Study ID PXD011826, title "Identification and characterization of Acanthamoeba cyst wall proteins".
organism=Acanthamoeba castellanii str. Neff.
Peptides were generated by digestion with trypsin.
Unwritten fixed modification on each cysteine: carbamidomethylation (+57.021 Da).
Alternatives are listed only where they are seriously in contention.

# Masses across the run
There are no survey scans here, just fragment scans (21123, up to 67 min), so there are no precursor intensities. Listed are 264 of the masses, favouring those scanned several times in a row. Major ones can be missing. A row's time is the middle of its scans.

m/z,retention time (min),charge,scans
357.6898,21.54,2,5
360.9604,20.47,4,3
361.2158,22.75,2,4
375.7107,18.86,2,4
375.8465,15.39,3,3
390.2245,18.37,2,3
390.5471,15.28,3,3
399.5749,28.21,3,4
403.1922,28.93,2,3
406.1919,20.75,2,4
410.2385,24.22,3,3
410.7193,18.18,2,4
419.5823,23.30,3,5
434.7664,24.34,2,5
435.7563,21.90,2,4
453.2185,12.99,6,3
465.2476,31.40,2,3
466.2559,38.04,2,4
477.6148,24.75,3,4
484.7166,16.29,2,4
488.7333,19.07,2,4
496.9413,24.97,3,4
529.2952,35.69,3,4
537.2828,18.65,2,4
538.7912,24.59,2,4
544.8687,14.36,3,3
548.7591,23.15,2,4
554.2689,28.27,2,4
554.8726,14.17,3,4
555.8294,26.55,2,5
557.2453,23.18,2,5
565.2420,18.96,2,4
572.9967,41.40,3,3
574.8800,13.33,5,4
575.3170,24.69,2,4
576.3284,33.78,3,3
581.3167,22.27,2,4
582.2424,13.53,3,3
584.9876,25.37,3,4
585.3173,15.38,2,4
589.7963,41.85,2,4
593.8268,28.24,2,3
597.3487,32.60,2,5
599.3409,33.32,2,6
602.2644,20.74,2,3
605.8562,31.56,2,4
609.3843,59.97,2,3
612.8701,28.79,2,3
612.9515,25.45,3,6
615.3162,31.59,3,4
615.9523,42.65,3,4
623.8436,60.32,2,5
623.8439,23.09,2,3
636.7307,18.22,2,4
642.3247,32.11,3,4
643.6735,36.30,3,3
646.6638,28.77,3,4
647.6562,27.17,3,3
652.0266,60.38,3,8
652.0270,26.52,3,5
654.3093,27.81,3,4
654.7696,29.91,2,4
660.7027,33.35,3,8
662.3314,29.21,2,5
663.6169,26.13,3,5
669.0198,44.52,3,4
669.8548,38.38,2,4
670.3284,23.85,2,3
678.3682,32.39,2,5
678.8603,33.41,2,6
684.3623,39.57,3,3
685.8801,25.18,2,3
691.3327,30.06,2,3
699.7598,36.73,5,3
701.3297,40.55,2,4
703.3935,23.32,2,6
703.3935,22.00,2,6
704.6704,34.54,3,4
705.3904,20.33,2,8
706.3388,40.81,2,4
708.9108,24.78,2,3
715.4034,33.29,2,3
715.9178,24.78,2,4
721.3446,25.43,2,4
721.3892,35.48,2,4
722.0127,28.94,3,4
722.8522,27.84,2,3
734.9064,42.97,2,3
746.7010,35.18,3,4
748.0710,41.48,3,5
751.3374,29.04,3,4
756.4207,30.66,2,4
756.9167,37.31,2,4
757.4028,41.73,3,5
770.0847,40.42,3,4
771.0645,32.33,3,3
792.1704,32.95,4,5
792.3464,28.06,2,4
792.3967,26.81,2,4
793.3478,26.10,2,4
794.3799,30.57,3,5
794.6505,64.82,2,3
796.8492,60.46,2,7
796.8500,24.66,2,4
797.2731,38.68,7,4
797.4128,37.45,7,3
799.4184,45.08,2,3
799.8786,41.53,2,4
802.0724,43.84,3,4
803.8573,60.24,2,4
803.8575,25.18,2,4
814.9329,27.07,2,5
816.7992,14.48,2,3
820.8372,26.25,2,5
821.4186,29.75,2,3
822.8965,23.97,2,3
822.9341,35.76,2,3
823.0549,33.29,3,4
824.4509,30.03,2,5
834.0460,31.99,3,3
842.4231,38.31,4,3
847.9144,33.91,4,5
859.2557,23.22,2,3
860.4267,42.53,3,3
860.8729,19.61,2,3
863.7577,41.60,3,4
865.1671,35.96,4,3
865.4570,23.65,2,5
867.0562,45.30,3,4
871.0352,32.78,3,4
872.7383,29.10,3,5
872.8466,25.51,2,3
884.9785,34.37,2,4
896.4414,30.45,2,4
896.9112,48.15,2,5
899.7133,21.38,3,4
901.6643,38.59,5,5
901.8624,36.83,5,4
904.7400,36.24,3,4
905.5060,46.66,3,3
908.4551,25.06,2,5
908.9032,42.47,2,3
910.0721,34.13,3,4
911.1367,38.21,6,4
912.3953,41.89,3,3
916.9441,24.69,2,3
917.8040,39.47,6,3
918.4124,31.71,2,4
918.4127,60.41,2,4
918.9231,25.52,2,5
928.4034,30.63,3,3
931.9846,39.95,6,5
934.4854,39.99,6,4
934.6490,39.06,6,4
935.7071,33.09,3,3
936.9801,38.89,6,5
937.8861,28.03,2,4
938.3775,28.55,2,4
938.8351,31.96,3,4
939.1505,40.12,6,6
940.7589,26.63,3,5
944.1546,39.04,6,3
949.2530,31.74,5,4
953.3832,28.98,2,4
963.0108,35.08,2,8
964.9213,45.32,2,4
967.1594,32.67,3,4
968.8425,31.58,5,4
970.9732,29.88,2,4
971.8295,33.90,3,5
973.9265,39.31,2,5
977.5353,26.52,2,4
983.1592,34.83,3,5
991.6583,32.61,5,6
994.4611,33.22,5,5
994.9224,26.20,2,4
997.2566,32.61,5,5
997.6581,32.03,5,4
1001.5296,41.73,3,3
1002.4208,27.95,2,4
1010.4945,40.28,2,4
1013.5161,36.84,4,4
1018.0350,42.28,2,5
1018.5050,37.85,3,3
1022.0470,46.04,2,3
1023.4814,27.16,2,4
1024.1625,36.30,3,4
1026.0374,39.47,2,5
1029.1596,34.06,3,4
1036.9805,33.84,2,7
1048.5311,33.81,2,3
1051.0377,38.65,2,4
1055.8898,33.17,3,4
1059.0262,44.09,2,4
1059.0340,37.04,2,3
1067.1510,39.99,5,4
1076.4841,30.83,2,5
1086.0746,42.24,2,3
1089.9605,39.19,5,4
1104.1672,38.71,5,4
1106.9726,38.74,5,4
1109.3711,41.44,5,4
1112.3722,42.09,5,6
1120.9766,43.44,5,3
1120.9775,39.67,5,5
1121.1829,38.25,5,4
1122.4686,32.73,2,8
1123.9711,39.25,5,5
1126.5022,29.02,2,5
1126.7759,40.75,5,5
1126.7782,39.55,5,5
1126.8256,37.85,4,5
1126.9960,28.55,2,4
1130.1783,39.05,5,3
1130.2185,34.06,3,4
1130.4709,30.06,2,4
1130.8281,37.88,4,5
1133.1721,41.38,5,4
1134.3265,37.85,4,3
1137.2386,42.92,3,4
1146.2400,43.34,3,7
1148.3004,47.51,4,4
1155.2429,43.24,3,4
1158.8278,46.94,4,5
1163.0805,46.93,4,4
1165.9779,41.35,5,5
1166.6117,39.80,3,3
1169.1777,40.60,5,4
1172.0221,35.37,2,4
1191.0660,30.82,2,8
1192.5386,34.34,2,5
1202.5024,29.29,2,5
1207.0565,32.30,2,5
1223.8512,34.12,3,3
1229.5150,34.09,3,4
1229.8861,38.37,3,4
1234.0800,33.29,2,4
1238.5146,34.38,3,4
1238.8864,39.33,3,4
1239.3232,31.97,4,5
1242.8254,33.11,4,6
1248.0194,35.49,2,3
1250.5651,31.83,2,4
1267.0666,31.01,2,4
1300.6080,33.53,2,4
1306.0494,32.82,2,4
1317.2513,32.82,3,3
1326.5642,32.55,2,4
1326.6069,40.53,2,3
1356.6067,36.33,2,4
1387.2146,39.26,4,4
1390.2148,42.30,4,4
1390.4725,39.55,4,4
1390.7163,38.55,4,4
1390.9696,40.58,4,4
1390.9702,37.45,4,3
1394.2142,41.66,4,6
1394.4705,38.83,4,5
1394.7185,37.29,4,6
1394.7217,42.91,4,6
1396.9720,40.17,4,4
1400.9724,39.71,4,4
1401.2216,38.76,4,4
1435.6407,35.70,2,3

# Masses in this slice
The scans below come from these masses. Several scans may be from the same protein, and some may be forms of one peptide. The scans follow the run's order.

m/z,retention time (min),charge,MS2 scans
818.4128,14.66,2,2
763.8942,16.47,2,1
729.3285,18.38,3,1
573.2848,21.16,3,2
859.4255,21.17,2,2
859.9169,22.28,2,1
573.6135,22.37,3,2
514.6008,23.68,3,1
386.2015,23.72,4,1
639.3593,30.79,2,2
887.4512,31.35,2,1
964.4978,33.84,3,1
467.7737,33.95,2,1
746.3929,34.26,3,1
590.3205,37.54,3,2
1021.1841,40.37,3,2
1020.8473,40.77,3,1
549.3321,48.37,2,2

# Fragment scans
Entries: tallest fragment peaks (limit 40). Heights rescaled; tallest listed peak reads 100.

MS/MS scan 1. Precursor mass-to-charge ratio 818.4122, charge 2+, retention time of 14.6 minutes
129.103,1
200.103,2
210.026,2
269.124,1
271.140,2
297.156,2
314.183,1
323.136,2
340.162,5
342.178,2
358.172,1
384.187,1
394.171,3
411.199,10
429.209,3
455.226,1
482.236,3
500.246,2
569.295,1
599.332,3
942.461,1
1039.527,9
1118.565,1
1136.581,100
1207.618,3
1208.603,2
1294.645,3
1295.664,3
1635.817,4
Proposed sequence: GAAAASAPPSGAQPAAGGAR
Confidence: 0.90
Not ruled out: n/a
Protein: Adhesion regulating molecule region protein, putative (ACA1_215980, L8GSN9)
Fragment matches:
200.103  b3
271.140  b4
297.156  int(AQP)
314.183  a5
342.178  b5
411.199  b6-H2O
429.209  b6
482.236  b7-H2O
500.246  b7
599.332  y7
1039.527  y12
1118.565  y13-H2O
1136.581  y13
1207.618  y14
1294.645  y15
1635.817  precursor

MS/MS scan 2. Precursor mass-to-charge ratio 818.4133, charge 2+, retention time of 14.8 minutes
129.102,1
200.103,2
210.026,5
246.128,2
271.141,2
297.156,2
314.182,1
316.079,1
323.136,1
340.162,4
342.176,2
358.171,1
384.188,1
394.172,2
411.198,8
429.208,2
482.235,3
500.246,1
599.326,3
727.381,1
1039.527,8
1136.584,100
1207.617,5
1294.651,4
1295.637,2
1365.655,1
Same precursor as scan 1 and at about the same time. Shared peaks include scan 1's b5, b6, b7, y7, y12, y13, y14 and y15.
Proposed sequence: GAAAASAPPSGAQPAAGGAR
Confidence: 0.90
Not ruled out: n/a
Protein: Adhesion regulating molecule region protein, putative (ACA1_215980, L8GSN9)
Fragment matches:
200.103  b3
271.141  b4
297.156  int(AQP)
314.182  a5
342.176  b5
411.198  b6-H2O
429.208  b6
482.235  b7-H2O
500.246  b7
599.326  y7
727.381  y8
1039.527  y12
1136.584  y13
1207.617  y14
1294.651  y15

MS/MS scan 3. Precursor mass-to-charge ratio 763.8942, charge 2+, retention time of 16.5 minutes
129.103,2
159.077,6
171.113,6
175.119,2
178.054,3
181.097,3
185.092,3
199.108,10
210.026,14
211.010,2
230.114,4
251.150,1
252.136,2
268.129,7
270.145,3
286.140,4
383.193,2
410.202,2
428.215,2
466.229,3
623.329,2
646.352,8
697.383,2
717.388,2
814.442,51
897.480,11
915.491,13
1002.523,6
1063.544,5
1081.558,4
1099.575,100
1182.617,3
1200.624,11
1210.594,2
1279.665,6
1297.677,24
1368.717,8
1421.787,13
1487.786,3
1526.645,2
Proposed sequence: SAAPTPSTPAPTTTAR
Confidence: 0.99
Not ruled out: n/a
Protein: Adhesion regulating molecule region protein, putative (ACA1_215980, L8GSN9)
Fragment matches:
159.077  b2
171.113  int(PT-CO)
175.119  y1
181.097  int(PT-H2O)
185.092  int(PS)
199.108  int(PT)
230.114  b3
252.136  int(APT-H2O)
268.129  int(TPS-H2O)
270.145  int(APT)
286.140  int(TPS)
383.193  int(PTPS)
410.202  b5-H2O
428.215  b5
646.352  y6
717.388  y7
814.442  y8
897.480  y9-H2O
915.491  y9
1002.523  y10
1081.558  y11-H2O
1099.575  y11
1182.617  y12-H2O
1200.624  y12
1279.665  y13-H2O
1297.677  y13
1368.717  y14

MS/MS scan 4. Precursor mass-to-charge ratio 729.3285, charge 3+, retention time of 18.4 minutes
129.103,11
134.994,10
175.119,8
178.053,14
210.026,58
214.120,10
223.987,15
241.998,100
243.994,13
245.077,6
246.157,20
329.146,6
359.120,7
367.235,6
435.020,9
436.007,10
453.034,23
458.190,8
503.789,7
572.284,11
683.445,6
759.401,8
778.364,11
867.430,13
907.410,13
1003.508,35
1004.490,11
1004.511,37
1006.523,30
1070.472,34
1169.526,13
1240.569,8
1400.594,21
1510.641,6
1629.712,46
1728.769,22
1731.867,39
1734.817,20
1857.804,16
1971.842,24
Proposed sequence: VNDEVTQCAVYESDKSDAR
Confidence: 0.99
Not ruled out: n/a
Protein: DUF1264 domain protein (ACA1_183630, L8H857)
Fragment matches:
175.119  y1
214.120  b2
246.157  y2
329.146  b3
359.120  int(NDE)
458.190  b4
778.364  y7
907.410  y8
1070.472  y9
1169.526  y10
1240.569  y11
1400.594  y12
1510.641  y13-H2O
1629.712  y14
1728.769  y15
1857.804  y16

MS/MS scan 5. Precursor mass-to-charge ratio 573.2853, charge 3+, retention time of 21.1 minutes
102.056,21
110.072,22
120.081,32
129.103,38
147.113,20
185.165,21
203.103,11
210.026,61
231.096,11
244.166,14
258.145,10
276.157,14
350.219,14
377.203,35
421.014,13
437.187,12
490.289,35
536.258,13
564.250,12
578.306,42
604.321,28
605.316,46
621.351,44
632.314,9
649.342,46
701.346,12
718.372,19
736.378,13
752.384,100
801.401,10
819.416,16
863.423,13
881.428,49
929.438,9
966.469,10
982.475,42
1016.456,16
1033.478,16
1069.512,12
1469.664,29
Proposed sequence: IVHNNASTEFDLTEK
Confidence: 0.99
Not ruled out: n/a
Protein: Ribosomal protein L3, putative (ACA1_264110, L8H1X4)
Fragment matches:
102.056  immonium E
110.072  immonium H
120.081  immonium F
129.103  y1-H2O
147.113  y1
185.165  a2
203.103  int(TE-CO)
231.096  int(TE)
258.145  y2-H2O
276.157  y2
350.219  b3
377.203  y3
437.187  int(HNNA)
490.289  y4
578.306  b5
605.316  y5
621.351  a6
632.314  b6-NH3
649.342  b6
718.372  b7-H2O
736.378  b7
752.384  y6
819.416  b8-H2O
863.423  y7-H2O
881.428  y7
966.469  b9
982.475  y8
1069.512  y9

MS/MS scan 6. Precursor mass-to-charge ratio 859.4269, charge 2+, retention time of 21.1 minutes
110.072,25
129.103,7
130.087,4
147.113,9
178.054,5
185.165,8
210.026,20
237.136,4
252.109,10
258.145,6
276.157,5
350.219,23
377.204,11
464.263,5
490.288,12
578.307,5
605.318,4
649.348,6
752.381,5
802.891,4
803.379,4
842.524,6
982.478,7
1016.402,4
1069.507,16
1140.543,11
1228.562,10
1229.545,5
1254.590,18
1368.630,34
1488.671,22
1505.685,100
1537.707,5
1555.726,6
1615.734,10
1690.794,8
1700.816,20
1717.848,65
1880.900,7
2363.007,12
Same neutral mass as scan 5, in a different charge state and at about the same time. Shared peaks include scan 5's y1, y2, y3, y4, y5, y6, y8 and y9.
Proposed sequence: IVHNNASTEFDLTEK
Confidence: 0.99
Not ruled out: n/a
Protein: Ribosomal protein L3, putative (ACA1_264110, L8H1X4)
Fragment matches:
110.072  immonium H
129.103  y1-H2O
130.087  y1-NH3
147.113  y1
185.165  a2
237.136  int(VH)
252.109  int(HN)
258.145  y2-H2O
276.157  y2
350.219  b3
377.204  y3
464.263  b4
490.288  y4
578.307  b5
605.318  y5
649.348  b6
752.381  y6
802.891  y14++
982.478  y8
1069.507  y9
1140.543  y10
1228.562  b11
1254.590  y11
1368.630  y12
1488.671  y13-NH3
1505.685  y13
1717.848  precursor

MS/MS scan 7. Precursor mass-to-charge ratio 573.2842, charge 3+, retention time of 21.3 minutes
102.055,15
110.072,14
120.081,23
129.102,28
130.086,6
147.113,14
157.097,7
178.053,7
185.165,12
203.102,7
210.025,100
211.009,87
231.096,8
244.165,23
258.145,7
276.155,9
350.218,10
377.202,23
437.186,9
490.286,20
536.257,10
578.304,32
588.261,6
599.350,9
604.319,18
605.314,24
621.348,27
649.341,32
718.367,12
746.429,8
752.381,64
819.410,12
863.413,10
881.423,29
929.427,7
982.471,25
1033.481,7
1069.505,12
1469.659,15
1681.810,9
Same precursor as scan 5 and at about the same time. Shared peaks include that scan's y2, y3, y4, y5, y6, y7, y8 and y9.
Proposed sequence: IVHNNASTEFDLTEK
Confidence: 0.99
Not ruled out: n/a
Protein: Ribosomal protein L3, putative (ACA1_264110, L8H1X4)
Fragment matches:
102.055  immonium E
110.072  immonium H
120.081  immonium F
129.102  y1-H2O
130.086  y1-NH3
147.113  y1
185.165  a2
203.102  int(TE-CO)
231.096  int(TE)
258.145  y2-H2O
276.155  y2
350.218  b3
377.202  y3
437.186  int(HNNA)
490.286  y4
578.304  b5
605.314  y5
621.348  a6
649.341  b6
718.367  b7-H2O
752.381  y6
819.410  b8-H2O
863.413  y7-H2O
881.423  y7
982.471  y8
1069.505  y9

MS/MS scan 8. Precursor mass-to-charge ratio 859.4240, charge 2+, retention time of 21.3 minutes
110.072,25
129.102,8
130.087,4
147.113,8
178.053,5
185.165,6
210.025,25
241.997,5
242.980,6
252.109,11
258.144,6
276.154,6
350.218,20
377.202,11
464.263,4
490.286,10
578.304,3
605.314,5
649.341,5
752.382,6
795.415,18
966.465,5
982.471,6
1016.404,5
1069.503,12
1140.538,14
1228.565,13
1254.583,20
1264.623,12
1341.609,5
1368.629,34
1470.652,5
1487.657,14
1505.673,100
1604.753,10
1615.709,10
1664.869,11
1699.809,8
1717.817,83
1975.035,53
The same neutral mass as scan 5, in a different charge state and at about the same time. The peaks in common include that scan's y1, y2, y3, y4, y5, y6, y8 and y9.
Proposed sequence: IVHNNASTEFDLTEK
Confidence: 0.99
Not ruled out: n/a
Protein: Ribosomal protein L3, putative (ACA1_264110, L8H1X4)
Fragment matches:
110.072  immonium H
129.102  y1-H2O
130.087  y1-NH3
147.113  y1
185.165  a2
252.109  int(HN)
258.144  y2-H2O
276.154  y2
350.218  b3
377.202  y3
464.263  b4
490.286  y4
578.304  b5
605.314  y5
649.341  b6
752.382  y6
966.465  b9
982.471  y8
1069.503  y9
1140.538  y10
1228.565  b11
1254.583  y11
1368.629  y12
1505.673  y13
1604.753  y14

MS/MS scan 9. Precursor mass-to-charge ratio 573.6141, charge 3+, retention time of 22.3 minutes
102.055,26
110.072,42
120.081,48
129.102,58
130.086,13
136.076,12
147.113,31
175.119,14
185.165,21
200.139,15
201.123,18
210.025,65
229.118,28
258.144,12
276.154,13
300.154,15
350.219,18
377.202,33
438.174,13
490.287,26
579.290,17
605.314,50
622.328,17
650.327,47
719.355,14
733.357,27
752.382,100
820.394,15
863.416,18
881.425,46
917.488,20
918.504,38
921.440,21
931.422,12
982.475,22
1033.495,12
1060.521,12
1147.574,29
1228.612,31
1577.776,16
Relative to scan 6, the neutral mass is about 0.98 Da heavier. Shared peaks include scan 6's b3, y1, y2, y3, y4, y5, y6 and y8. Moved by the same mass: that scan's b5 to 579.290, b6 to 650.327.
Proposed sequence: IVHNN[Deamidated]ASTEFDLTEK
Confidence: 0.60
Not ruled out: IVHN[Deamidated]NASTEFDLTEK (0.35)
Positional isomers that this scan does not fully resolve.
Protein: Ribosomal protein L3, putative (ACA1_264110, L8H1X4)
Fragment matches (top candidate):
102.055  immonium E
110.072  immonium H
120.081  immonium F
129.102  y1-H2O
130.086  y1-NH3
147.113  y1
185.165  a2
201.123  int(DL-CO)
229.118  int(DL)
258.144  y2-H2O
276.154  y2
350.219  b3
377.202  y3
438.174  int(HNN[Deamidated]A)
490.287  y4
579.290  b5
605.314  y5
622.328  a6
650.327  b6
752.382  y6
820.394  b8-H2O
863.416  y7-H2O
881.425  y7
982.475  y8

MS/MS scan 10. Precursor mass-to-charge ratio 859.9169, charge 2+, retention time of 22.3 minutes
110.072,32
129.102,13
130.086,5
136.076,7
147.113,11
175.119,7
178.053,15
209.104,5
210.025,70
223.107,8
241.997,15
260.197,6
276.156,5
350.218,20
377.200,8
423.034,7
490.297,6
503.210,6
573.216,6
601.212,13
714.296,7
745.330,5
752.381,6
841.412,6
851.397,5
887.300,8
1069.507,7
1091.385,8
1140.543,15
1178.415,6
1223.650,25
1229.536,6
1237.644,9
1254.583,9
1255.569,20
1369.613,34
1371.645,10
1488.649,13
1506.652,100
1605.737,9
Against scan 6, this peptide measures about 0.98 Da heavier. Recurring here: scan 6's b3, y1, y2, y3, y6, y9 and y10. Shifted by that mass: scan 6's b11 to 1229.536, y11 to 1255.569, y12 to 1369.613.
Proposed sequence: IVHNN[Deamidated]ASTEFDLTEK
Confidence: 0.70
Not ruled out: IVHN[Deamidated]NASTEFDLTEK (0.30)
Positional isomers that this scan does not fully resolve.
Protein: Ribosomal protein L3, putative (ACA1_264110, L8H1X4)
Fragment matches (top candidate):
110.072  immonium H
129.102  y1-H2O
130.086  y1-NH3
147.113  y1
276.156  y2
350.218  b3
377.200  y3
745.330  y13-NH3++
752.381  y6
851.397  precursor-NH3++
1069.507  y9
1140.543  y10
1229.536  b11
1255.569  y11
1369.613  y12
1488.649  y13-H2O
1605.737  y14

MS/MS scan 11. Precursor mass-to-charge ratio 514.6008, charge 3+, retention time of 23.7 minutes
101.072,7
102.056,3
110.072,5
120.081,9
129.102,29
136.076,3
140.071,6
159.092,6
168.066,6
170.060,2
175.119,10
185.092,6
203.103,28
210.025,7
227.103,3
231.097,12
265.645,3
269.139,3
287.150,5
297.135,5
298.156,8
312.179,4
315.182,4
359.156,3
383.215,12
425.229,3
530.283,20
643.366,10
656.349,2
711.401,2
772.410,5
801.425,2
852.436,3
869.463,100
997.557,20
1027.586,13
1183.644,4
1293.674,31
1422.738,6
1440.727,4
Proposed sequence: TEQWKPELFAHR
Confidence: 0.99
Not ruled out: n/a
Protein: DUF1264 domain protein (ACA1_183630, L8H857)
Fragment matches:
101.072  immonium Q
102.056  immonium E
110.072  immonium H
120.081  immonium F
159.092  immonium W
175.119  y1
203.103  a2
227.103  int(PE)
231.097  b2
265.645  y4++
312.179  y2
315.182  int(WK)
359.156  b3
383.215  y3
530.283  y4
643.366  y5
656.349  y10++
772.410  y6
852.436  y7-NH3
869.463  y7
997.557  y8
1183.644  y9
1293.674  y10-H2O
1422.738  y11-H2O
1440.727  y11

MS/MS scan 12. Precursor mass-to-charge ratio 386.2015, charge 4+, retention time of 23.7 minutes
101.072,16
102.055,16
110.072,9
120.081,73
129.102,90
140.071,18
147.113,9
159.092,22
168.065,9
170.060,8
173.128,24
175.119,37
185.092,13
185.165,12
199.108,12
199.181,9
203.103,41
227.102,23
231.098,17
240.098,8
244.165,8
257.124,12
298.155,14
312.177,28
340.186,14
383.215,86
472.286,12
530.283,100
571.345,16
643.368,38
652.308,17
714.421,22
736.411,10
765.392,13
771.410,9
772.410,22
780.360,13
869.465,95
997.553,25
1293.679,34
The same neutral mass as scan 11, in a different charge state and at about the same time. Recurring here: that scan's y1, y2, y3, y4, y5, y6, y7 and y8.
Proposed sequence: TEQWKPELFAHR
Confidence: 0.99
Not ruled out: n/a
Protein: DUF1264 domain protein (ACA1_183630, L8H857)
Fragment matches:
101.072  immonium Q
102.055  immonium E
110.072  immonium H
120.081  immonium F
159.092  immonium W
175.119  y1
199.108  int(PE-CO)
203.103  a2
227.102  int(PE)
231.098  b2
312.177  y2
340.186  int(PEL)
383.215  y3
530.283  y4
643.368  y5
772.410  y6
869.465  y7
997.553  y8
1293.679  y10-H2O

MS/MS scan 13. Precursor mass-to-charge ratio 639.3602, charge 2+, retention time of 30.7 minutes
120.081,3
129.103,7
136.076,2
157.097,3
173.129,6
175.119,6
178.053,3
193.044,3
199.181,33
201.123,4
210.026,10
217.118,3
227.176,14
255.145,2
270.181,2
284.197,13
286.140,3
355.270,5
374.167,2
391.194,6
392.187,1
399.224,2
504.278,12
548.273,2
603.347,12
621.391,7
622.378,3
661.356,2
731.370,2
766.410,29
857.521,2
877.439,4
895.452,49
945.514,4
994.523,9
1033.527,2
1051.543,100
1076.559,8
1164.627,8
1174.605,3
Proposed sequence: LLGVEYVISER
Confidence: 0.99
Not ruled out: n/a
Protein: DUF1264 domain protein (ACA1_183630, L8H857)
Fragment matches:
129.103  int(GV-CO)
136.076  immonium Y
157.097  int(GV)
173.129  int(IS-CO)
175.119  y1
199.181  a2
201.123  int(IS)
227.176  b2
270.181  int(LGV)
284.197  b3
286.140  int(GVE)
374.167  y3-NH3
391.194  y3
399.224  int(LGVE)
504.278  y4
603.347  y5
766.410  y6
877.439  y7-H2O
895.452  y7
994.523  y8
1033.527  y9-H2O
1051.543  y9
1164.627  y10

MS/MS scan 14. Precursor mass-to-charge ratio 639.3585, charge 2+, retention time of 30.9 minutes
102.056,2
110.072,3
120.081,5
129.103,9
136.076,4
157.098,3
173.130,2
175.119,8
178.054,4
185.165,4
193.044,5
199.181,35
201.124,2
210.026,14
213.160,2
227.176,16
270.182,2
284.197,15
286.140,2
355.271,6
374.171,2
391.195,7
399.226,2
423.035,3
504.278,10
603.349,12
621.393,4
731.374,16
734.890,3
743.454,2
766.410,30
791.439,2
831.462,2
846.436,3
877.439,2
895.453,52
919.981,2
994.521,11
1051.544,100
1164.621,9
Same precursor as scan 13 and at about the same time. Shared peaks include that scan's y3, y4, y5, y6, y7, y8, y9 and y10.
Proposed sequence: LLGVEYVISER
Confidence: 0.99
Not ruled out: n/a
Protein: DUF1264 domain protein (ACA1_183630, L8H857)
Fragment matches:
102.056  immonium E
129.103  int(GV-CO)
136.076  immonium Y
157.098  int(GV)
173.130  int(IS-CO)
175.119  y1
185.165  int(VI-CO)
199.181  a2
201.124  int(IS)
213.160  int(VI)
227.176  b2
270.182  int(LGV)
284.197  b3
286.140  int(GVE)
374.171  y3-NH3
391.195  y3
399.226  int(LGVE)
504.278  y4
603.349  y5
766.410  y6
877.439  y7-H2O
895.453  y7
994.521  y8
1051.544  y9
1164.621  y10

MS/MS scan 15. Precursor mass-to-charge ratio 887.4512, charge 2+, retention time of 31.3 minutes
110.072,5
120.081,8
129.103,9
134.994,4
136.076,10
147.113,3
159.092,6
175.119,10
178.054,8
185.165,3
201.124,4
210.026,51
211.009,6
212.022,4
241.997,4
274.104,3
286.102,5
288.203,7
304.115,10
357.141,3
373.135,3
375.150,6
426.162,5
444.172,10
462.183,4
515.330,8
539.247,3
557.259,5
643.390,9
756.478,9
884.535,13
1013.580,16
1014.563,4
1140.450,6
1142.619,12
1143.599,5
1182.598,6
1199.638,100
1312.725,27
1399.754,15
Proposed sequence: STDASIGEQ[Deamidated]QLQNILR
Confidence: 0.98
Not ruled out: n/a
Protein: Adhesion regulating molecule region protein, putative (ACA1_215980, L8GSN9)
Fragment matches:
175.119  y1
201.124  int(SI)
274.104  int(DAS)
286.102  b3-H2O
288.203  y2
304.115  b3
357.141  b4-H2O
375.150  b4
444.172  b5-H2O
462.183  b5
515.330  y4
557.259  b6-H2O
643.390  y5
756.478  y6
884.535  y7
1013.580  y8
1142.619  y9
1199.638  y10
1312.725  y11
1399.754  y12

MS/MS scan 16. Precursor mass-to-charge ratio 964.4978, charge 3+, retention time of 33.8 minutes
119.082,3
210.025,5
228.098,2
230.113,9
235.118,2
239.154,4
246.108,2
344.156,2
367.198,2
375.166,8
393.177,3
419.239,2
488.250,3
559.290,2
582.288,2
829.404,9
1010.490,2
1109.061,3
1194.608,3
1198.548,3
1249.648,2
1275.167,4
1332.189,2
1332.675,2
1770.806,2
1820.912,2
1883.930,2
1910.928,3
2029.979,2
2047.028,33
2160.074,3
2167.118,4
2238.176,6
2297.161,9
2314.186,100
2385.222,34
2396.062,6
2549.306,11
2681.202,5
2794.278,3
Proposed sequence: SASFIAPGLPETMQRPLAQELANTYGK as its M+1 isotope
Confidence: 0.90
Not ruled out: n/a
Protein: DUF1264 domain protein (ACA1_183630, L8H857)
Fragment matches:
228.098  b3-H2O
246.108  b3
367.198  y3
375.166  b4-H2O
393.177  b4
488.250  b5-H2O
559.290  b6-H2O
582.288  y5
1109.061  y20++
1249.648  y23++
2047.028  y18
2238.176  b21
2297.161  y21-NH3
2314.186  y21
2385.222  y22

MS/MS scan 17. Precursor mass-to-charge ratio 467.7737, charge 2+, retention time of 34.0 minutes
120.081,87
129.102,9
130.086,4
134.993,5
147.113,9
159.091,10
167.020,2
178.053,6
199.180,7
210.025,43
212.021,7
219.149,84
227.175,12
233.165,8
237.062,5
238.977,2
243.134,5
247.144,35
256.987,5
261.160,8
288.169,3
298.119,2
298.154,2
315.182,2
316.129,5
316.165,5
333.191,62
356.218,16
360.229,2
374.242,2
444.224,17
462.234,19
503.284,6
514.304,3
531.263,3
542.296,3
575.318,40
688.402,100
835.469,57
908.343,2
Proposed sequence: VFLLEWK
Confidence: 0.99
Not ruled out: n/a
Protein: Adhesion regulating molecule region protein, putative (ACA1_215980, L8GSN9)
Fragment matches:
120.081  immonium F
129.102  y1-H2O
130.086  y1-NH3
147.113  y1
159.091  immonium W
199.180  int(LL-CO)
219.149  a2
227.175  int(LL)
233.165  int(FL-CO)
243.134  int(LE)
247.144  b2
261.160  int(FL)
298.119  int(EW-H2O)
315.182  y2-H2O
316.129  int(EW)
316.165  y2-NH3
333.191  y2
356.218  int(LLE)
360.229  b3
374.242  int(FLL)
444.224  y3-H2O
462.234  y3
503.284  int(FLLE)
542.296  int(LLEW)
575.318  y4
688.402  y5
835.469  y6

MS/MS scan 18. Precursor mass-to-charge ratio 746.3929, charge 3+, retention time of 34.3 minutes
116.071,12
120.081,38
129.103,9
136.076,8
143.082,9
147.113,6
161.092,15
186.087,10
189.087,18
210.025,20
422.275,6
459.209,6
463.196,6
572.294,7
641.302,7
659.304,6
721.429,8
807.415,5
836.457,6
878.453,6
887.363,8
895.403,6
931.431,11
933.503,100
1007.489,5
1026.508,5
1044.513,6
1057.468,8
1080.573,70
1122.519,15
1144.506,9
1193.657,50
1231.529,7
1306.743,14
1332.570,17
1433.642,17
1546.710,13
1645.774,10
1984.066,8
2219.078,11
Proposed sequence: STGQVETDLIIFPDEAVFKK
Confidence: 0.99
Not ruled out: n/a
Protein: Adhesion regulating molecule region protein, putative (ACA1_215980, L8GSN9)
Fragment matches:
120.081  immonium F
129.103  y1-H2O
147.113  y1
161.092  a2
186.087  int(GQ)
189.087  b2
422.275  y3
459.209  int(ETDL)
659.304  int(PDEAVF)
721.429  y6
836.457  y7
931.431  b9
933.503  y8
1026.508  b10-H2O
1044.513  b10
1080.573  y9
1193.657  y10
1306.743  y11
1645.774  b15
Likely interfering peptide: QFGFIVLTTSSGIMDHEEAR [z=3] - y5 641.302, y7 887.363, y9 1057.468, y10 1144.506, y13 1433.642, y14 1546.710

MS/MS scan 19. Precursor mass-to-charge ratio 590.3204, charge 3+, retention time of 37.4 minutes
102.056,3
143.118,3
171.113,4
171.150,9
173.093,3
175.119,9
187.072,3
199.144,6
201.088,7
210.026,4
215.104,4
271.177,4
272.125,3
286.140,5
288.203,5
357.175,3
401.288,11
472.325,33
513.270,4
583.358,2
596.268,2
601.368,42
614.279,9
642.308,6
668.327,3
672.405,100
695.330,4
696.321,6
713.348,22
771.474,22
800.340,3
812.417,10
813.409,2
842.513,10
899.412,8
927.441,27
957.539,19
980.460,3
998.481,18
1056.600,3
Proposed sequence: unknown

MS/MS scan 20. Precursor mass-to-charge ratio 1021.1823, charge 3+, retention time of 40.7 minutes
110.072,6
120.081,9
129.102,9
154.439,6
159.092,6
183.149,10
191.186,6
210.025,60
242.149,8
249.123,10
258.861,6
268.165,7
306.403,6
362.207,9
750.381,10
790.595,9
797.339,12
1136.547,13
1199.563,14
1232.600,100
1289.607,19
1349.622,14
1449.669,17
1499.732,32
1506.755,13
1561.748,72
Proposed sequence: TFLMWQVDRGDVLPLGPPQLMMVCTR as its M+1 isotope
Confidence: 0.90
Not ruled out: n/a
Protein: DUF1264 domain protein (ACA1_183630, L8H857)
Fragment matches:
120.081  immonium F
159.092  immonium W
242.149  int(QL)
249.123  b2
268.165  int(PLG)
362.207  b3
750.381  y13++
797.339  y6
1232.600  y10
1289.607  y11
1349.622  b11
1499.732  y13

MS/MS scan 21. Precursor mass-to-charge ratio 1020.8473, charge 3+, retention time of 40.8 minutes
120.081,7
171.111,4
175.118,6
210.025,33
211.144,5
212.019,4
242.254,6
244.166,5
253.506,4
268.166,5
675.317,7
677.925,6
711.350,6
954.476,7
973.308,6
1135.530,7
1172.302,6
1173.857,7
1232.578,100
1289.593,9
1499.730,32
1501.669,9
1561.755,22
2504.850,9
Proposed sequence: TFLMWQVDRGDVLPLGPPQLMMVCTR
Confidence: 0.60
Not ruled out: n/a
Protein: DUF1264 domain protein (ACA1_183630, L8H857), if the peptide is right
Fragment matches:
120.081  immonium F
171.111  int(LG)
175.118  y1
675.317  b11++
954.476  b17-H2O++
1135.530  y9
1232.578  y10
1289.593  y11
1499.730  y13
1561.755  b13

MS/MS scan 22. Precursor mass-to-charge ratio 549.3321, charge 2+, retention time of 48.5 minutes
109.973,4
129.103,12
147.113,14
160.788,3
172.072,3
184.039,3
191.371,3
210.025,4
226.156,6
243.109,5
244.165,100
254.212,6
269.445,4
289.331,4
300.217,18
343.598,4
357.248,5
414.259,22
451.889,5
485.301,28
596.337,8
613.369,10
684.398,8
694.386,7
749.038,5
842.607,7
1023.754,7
Proposed sequence: DDVLKLGIPK
Confidence: 0.80
Not ruled out: n/a
Protein: isoleucine--tRNA ligase (ACA1_282850, L8H6J0), if the peptide is right
Fragment matches:
129.103  y1-H2O
147.113  y1
226.156  y2-H2O
244.165  y2
357.248  y3
684.398  b6

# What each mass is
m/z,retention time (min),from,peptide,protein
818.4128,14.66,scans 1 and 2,GAAAASAPPSGAQPAAGGAR,"Adhesion regulating molecule region protein, putative (L8GSN9)"
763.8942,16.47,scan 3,SAAPTPSTPAPTTTAR,"Adhesion regulating molecule region protein, putative (L8GSN9)"
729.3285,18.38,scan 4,VNDEVTQCAVYESDKSDAR,DUF1264 domain protein (L8H857)
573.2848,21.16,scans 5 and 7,IVHNNASTEFDLTEK,"Ribosomal protein L3, putative (L8H1X4)"
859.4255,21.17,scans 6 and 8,IVHNNASTEFDLTEK,"Ribosomal protein L3, putative (L8H1X4)"
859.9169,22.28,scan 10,IVHNN[Deamidated]ASTEFDLTEK (site uncertain),"Ribosomal protein L3, putative (L8H1X4)"
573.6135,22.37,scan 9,IVHNN[Deamidated]ASTEFDLTEK (site uncertain),"Ribosomal protein L3, putative (L8H1X4)"
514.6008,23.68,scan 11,TEQWKPELFAHR,DUF1264 domain protein (L8H857)
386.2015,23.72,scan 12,TEQWKPELFAHR,DUF1264 domain protein (L8H857)
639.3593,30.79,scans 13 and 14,LLGVEYVISER,DUF1264 domain protein (L8H857)
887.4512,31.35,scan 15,STDASIGEQ[Deamidated]QLQNILR,"Adhesion regulating molecule region protein, putative (L8GSN9)"
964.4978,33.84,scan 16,SASFIAPGLPETMQRPLAQELANTYGK as its M+1 isotope,DUF1264 domain protein (L8H857)
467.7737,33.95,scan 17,VFLLEWK,"Adhesion regulating molecule region protein, putative (L8GSN9)"
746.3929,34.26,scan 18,STGQVETDLIIFPDEAVFKK,"Adhesion regulating molecule region protein, putative (L8GSN9)"
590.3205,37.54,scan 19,not assigned,-
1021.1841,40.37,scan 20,TFLMWQVDRGDVLPLGPPQLMMVCTR as its M+1 isotope,DUF1264 domain protein (L8H857)
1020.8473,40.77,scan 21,TFLMWQVDRGDVLPLGPPQLMMVCTR (uncertain),"DUF1264 domain protein (L8H857), if the peptide is right"
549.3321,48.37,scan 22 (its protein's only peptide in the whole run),DDVLKLGIPK (uncertain),"isoleucine--tRNA ligase (L8H6J0), if the peptide is right (rests on one peptide)"

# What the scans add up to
- Scans 1, 2, 3, 15, 17 and 18: 5 peptides of Adhesion regulating molecule region protein, putative (ACA1_215980, L8GSN9). These scans cover residues 77-96, 105-111 and 192-243 of its 398 residues.
- Scans 4, 11, 12, 13, 14, 16 and 20: 5 peptides of DUF1264 domain protein (ACA1_183630, L8H857). These scans cover residues 75-104 and 126-190 of its 235 residues. Scan 21 may belong here too.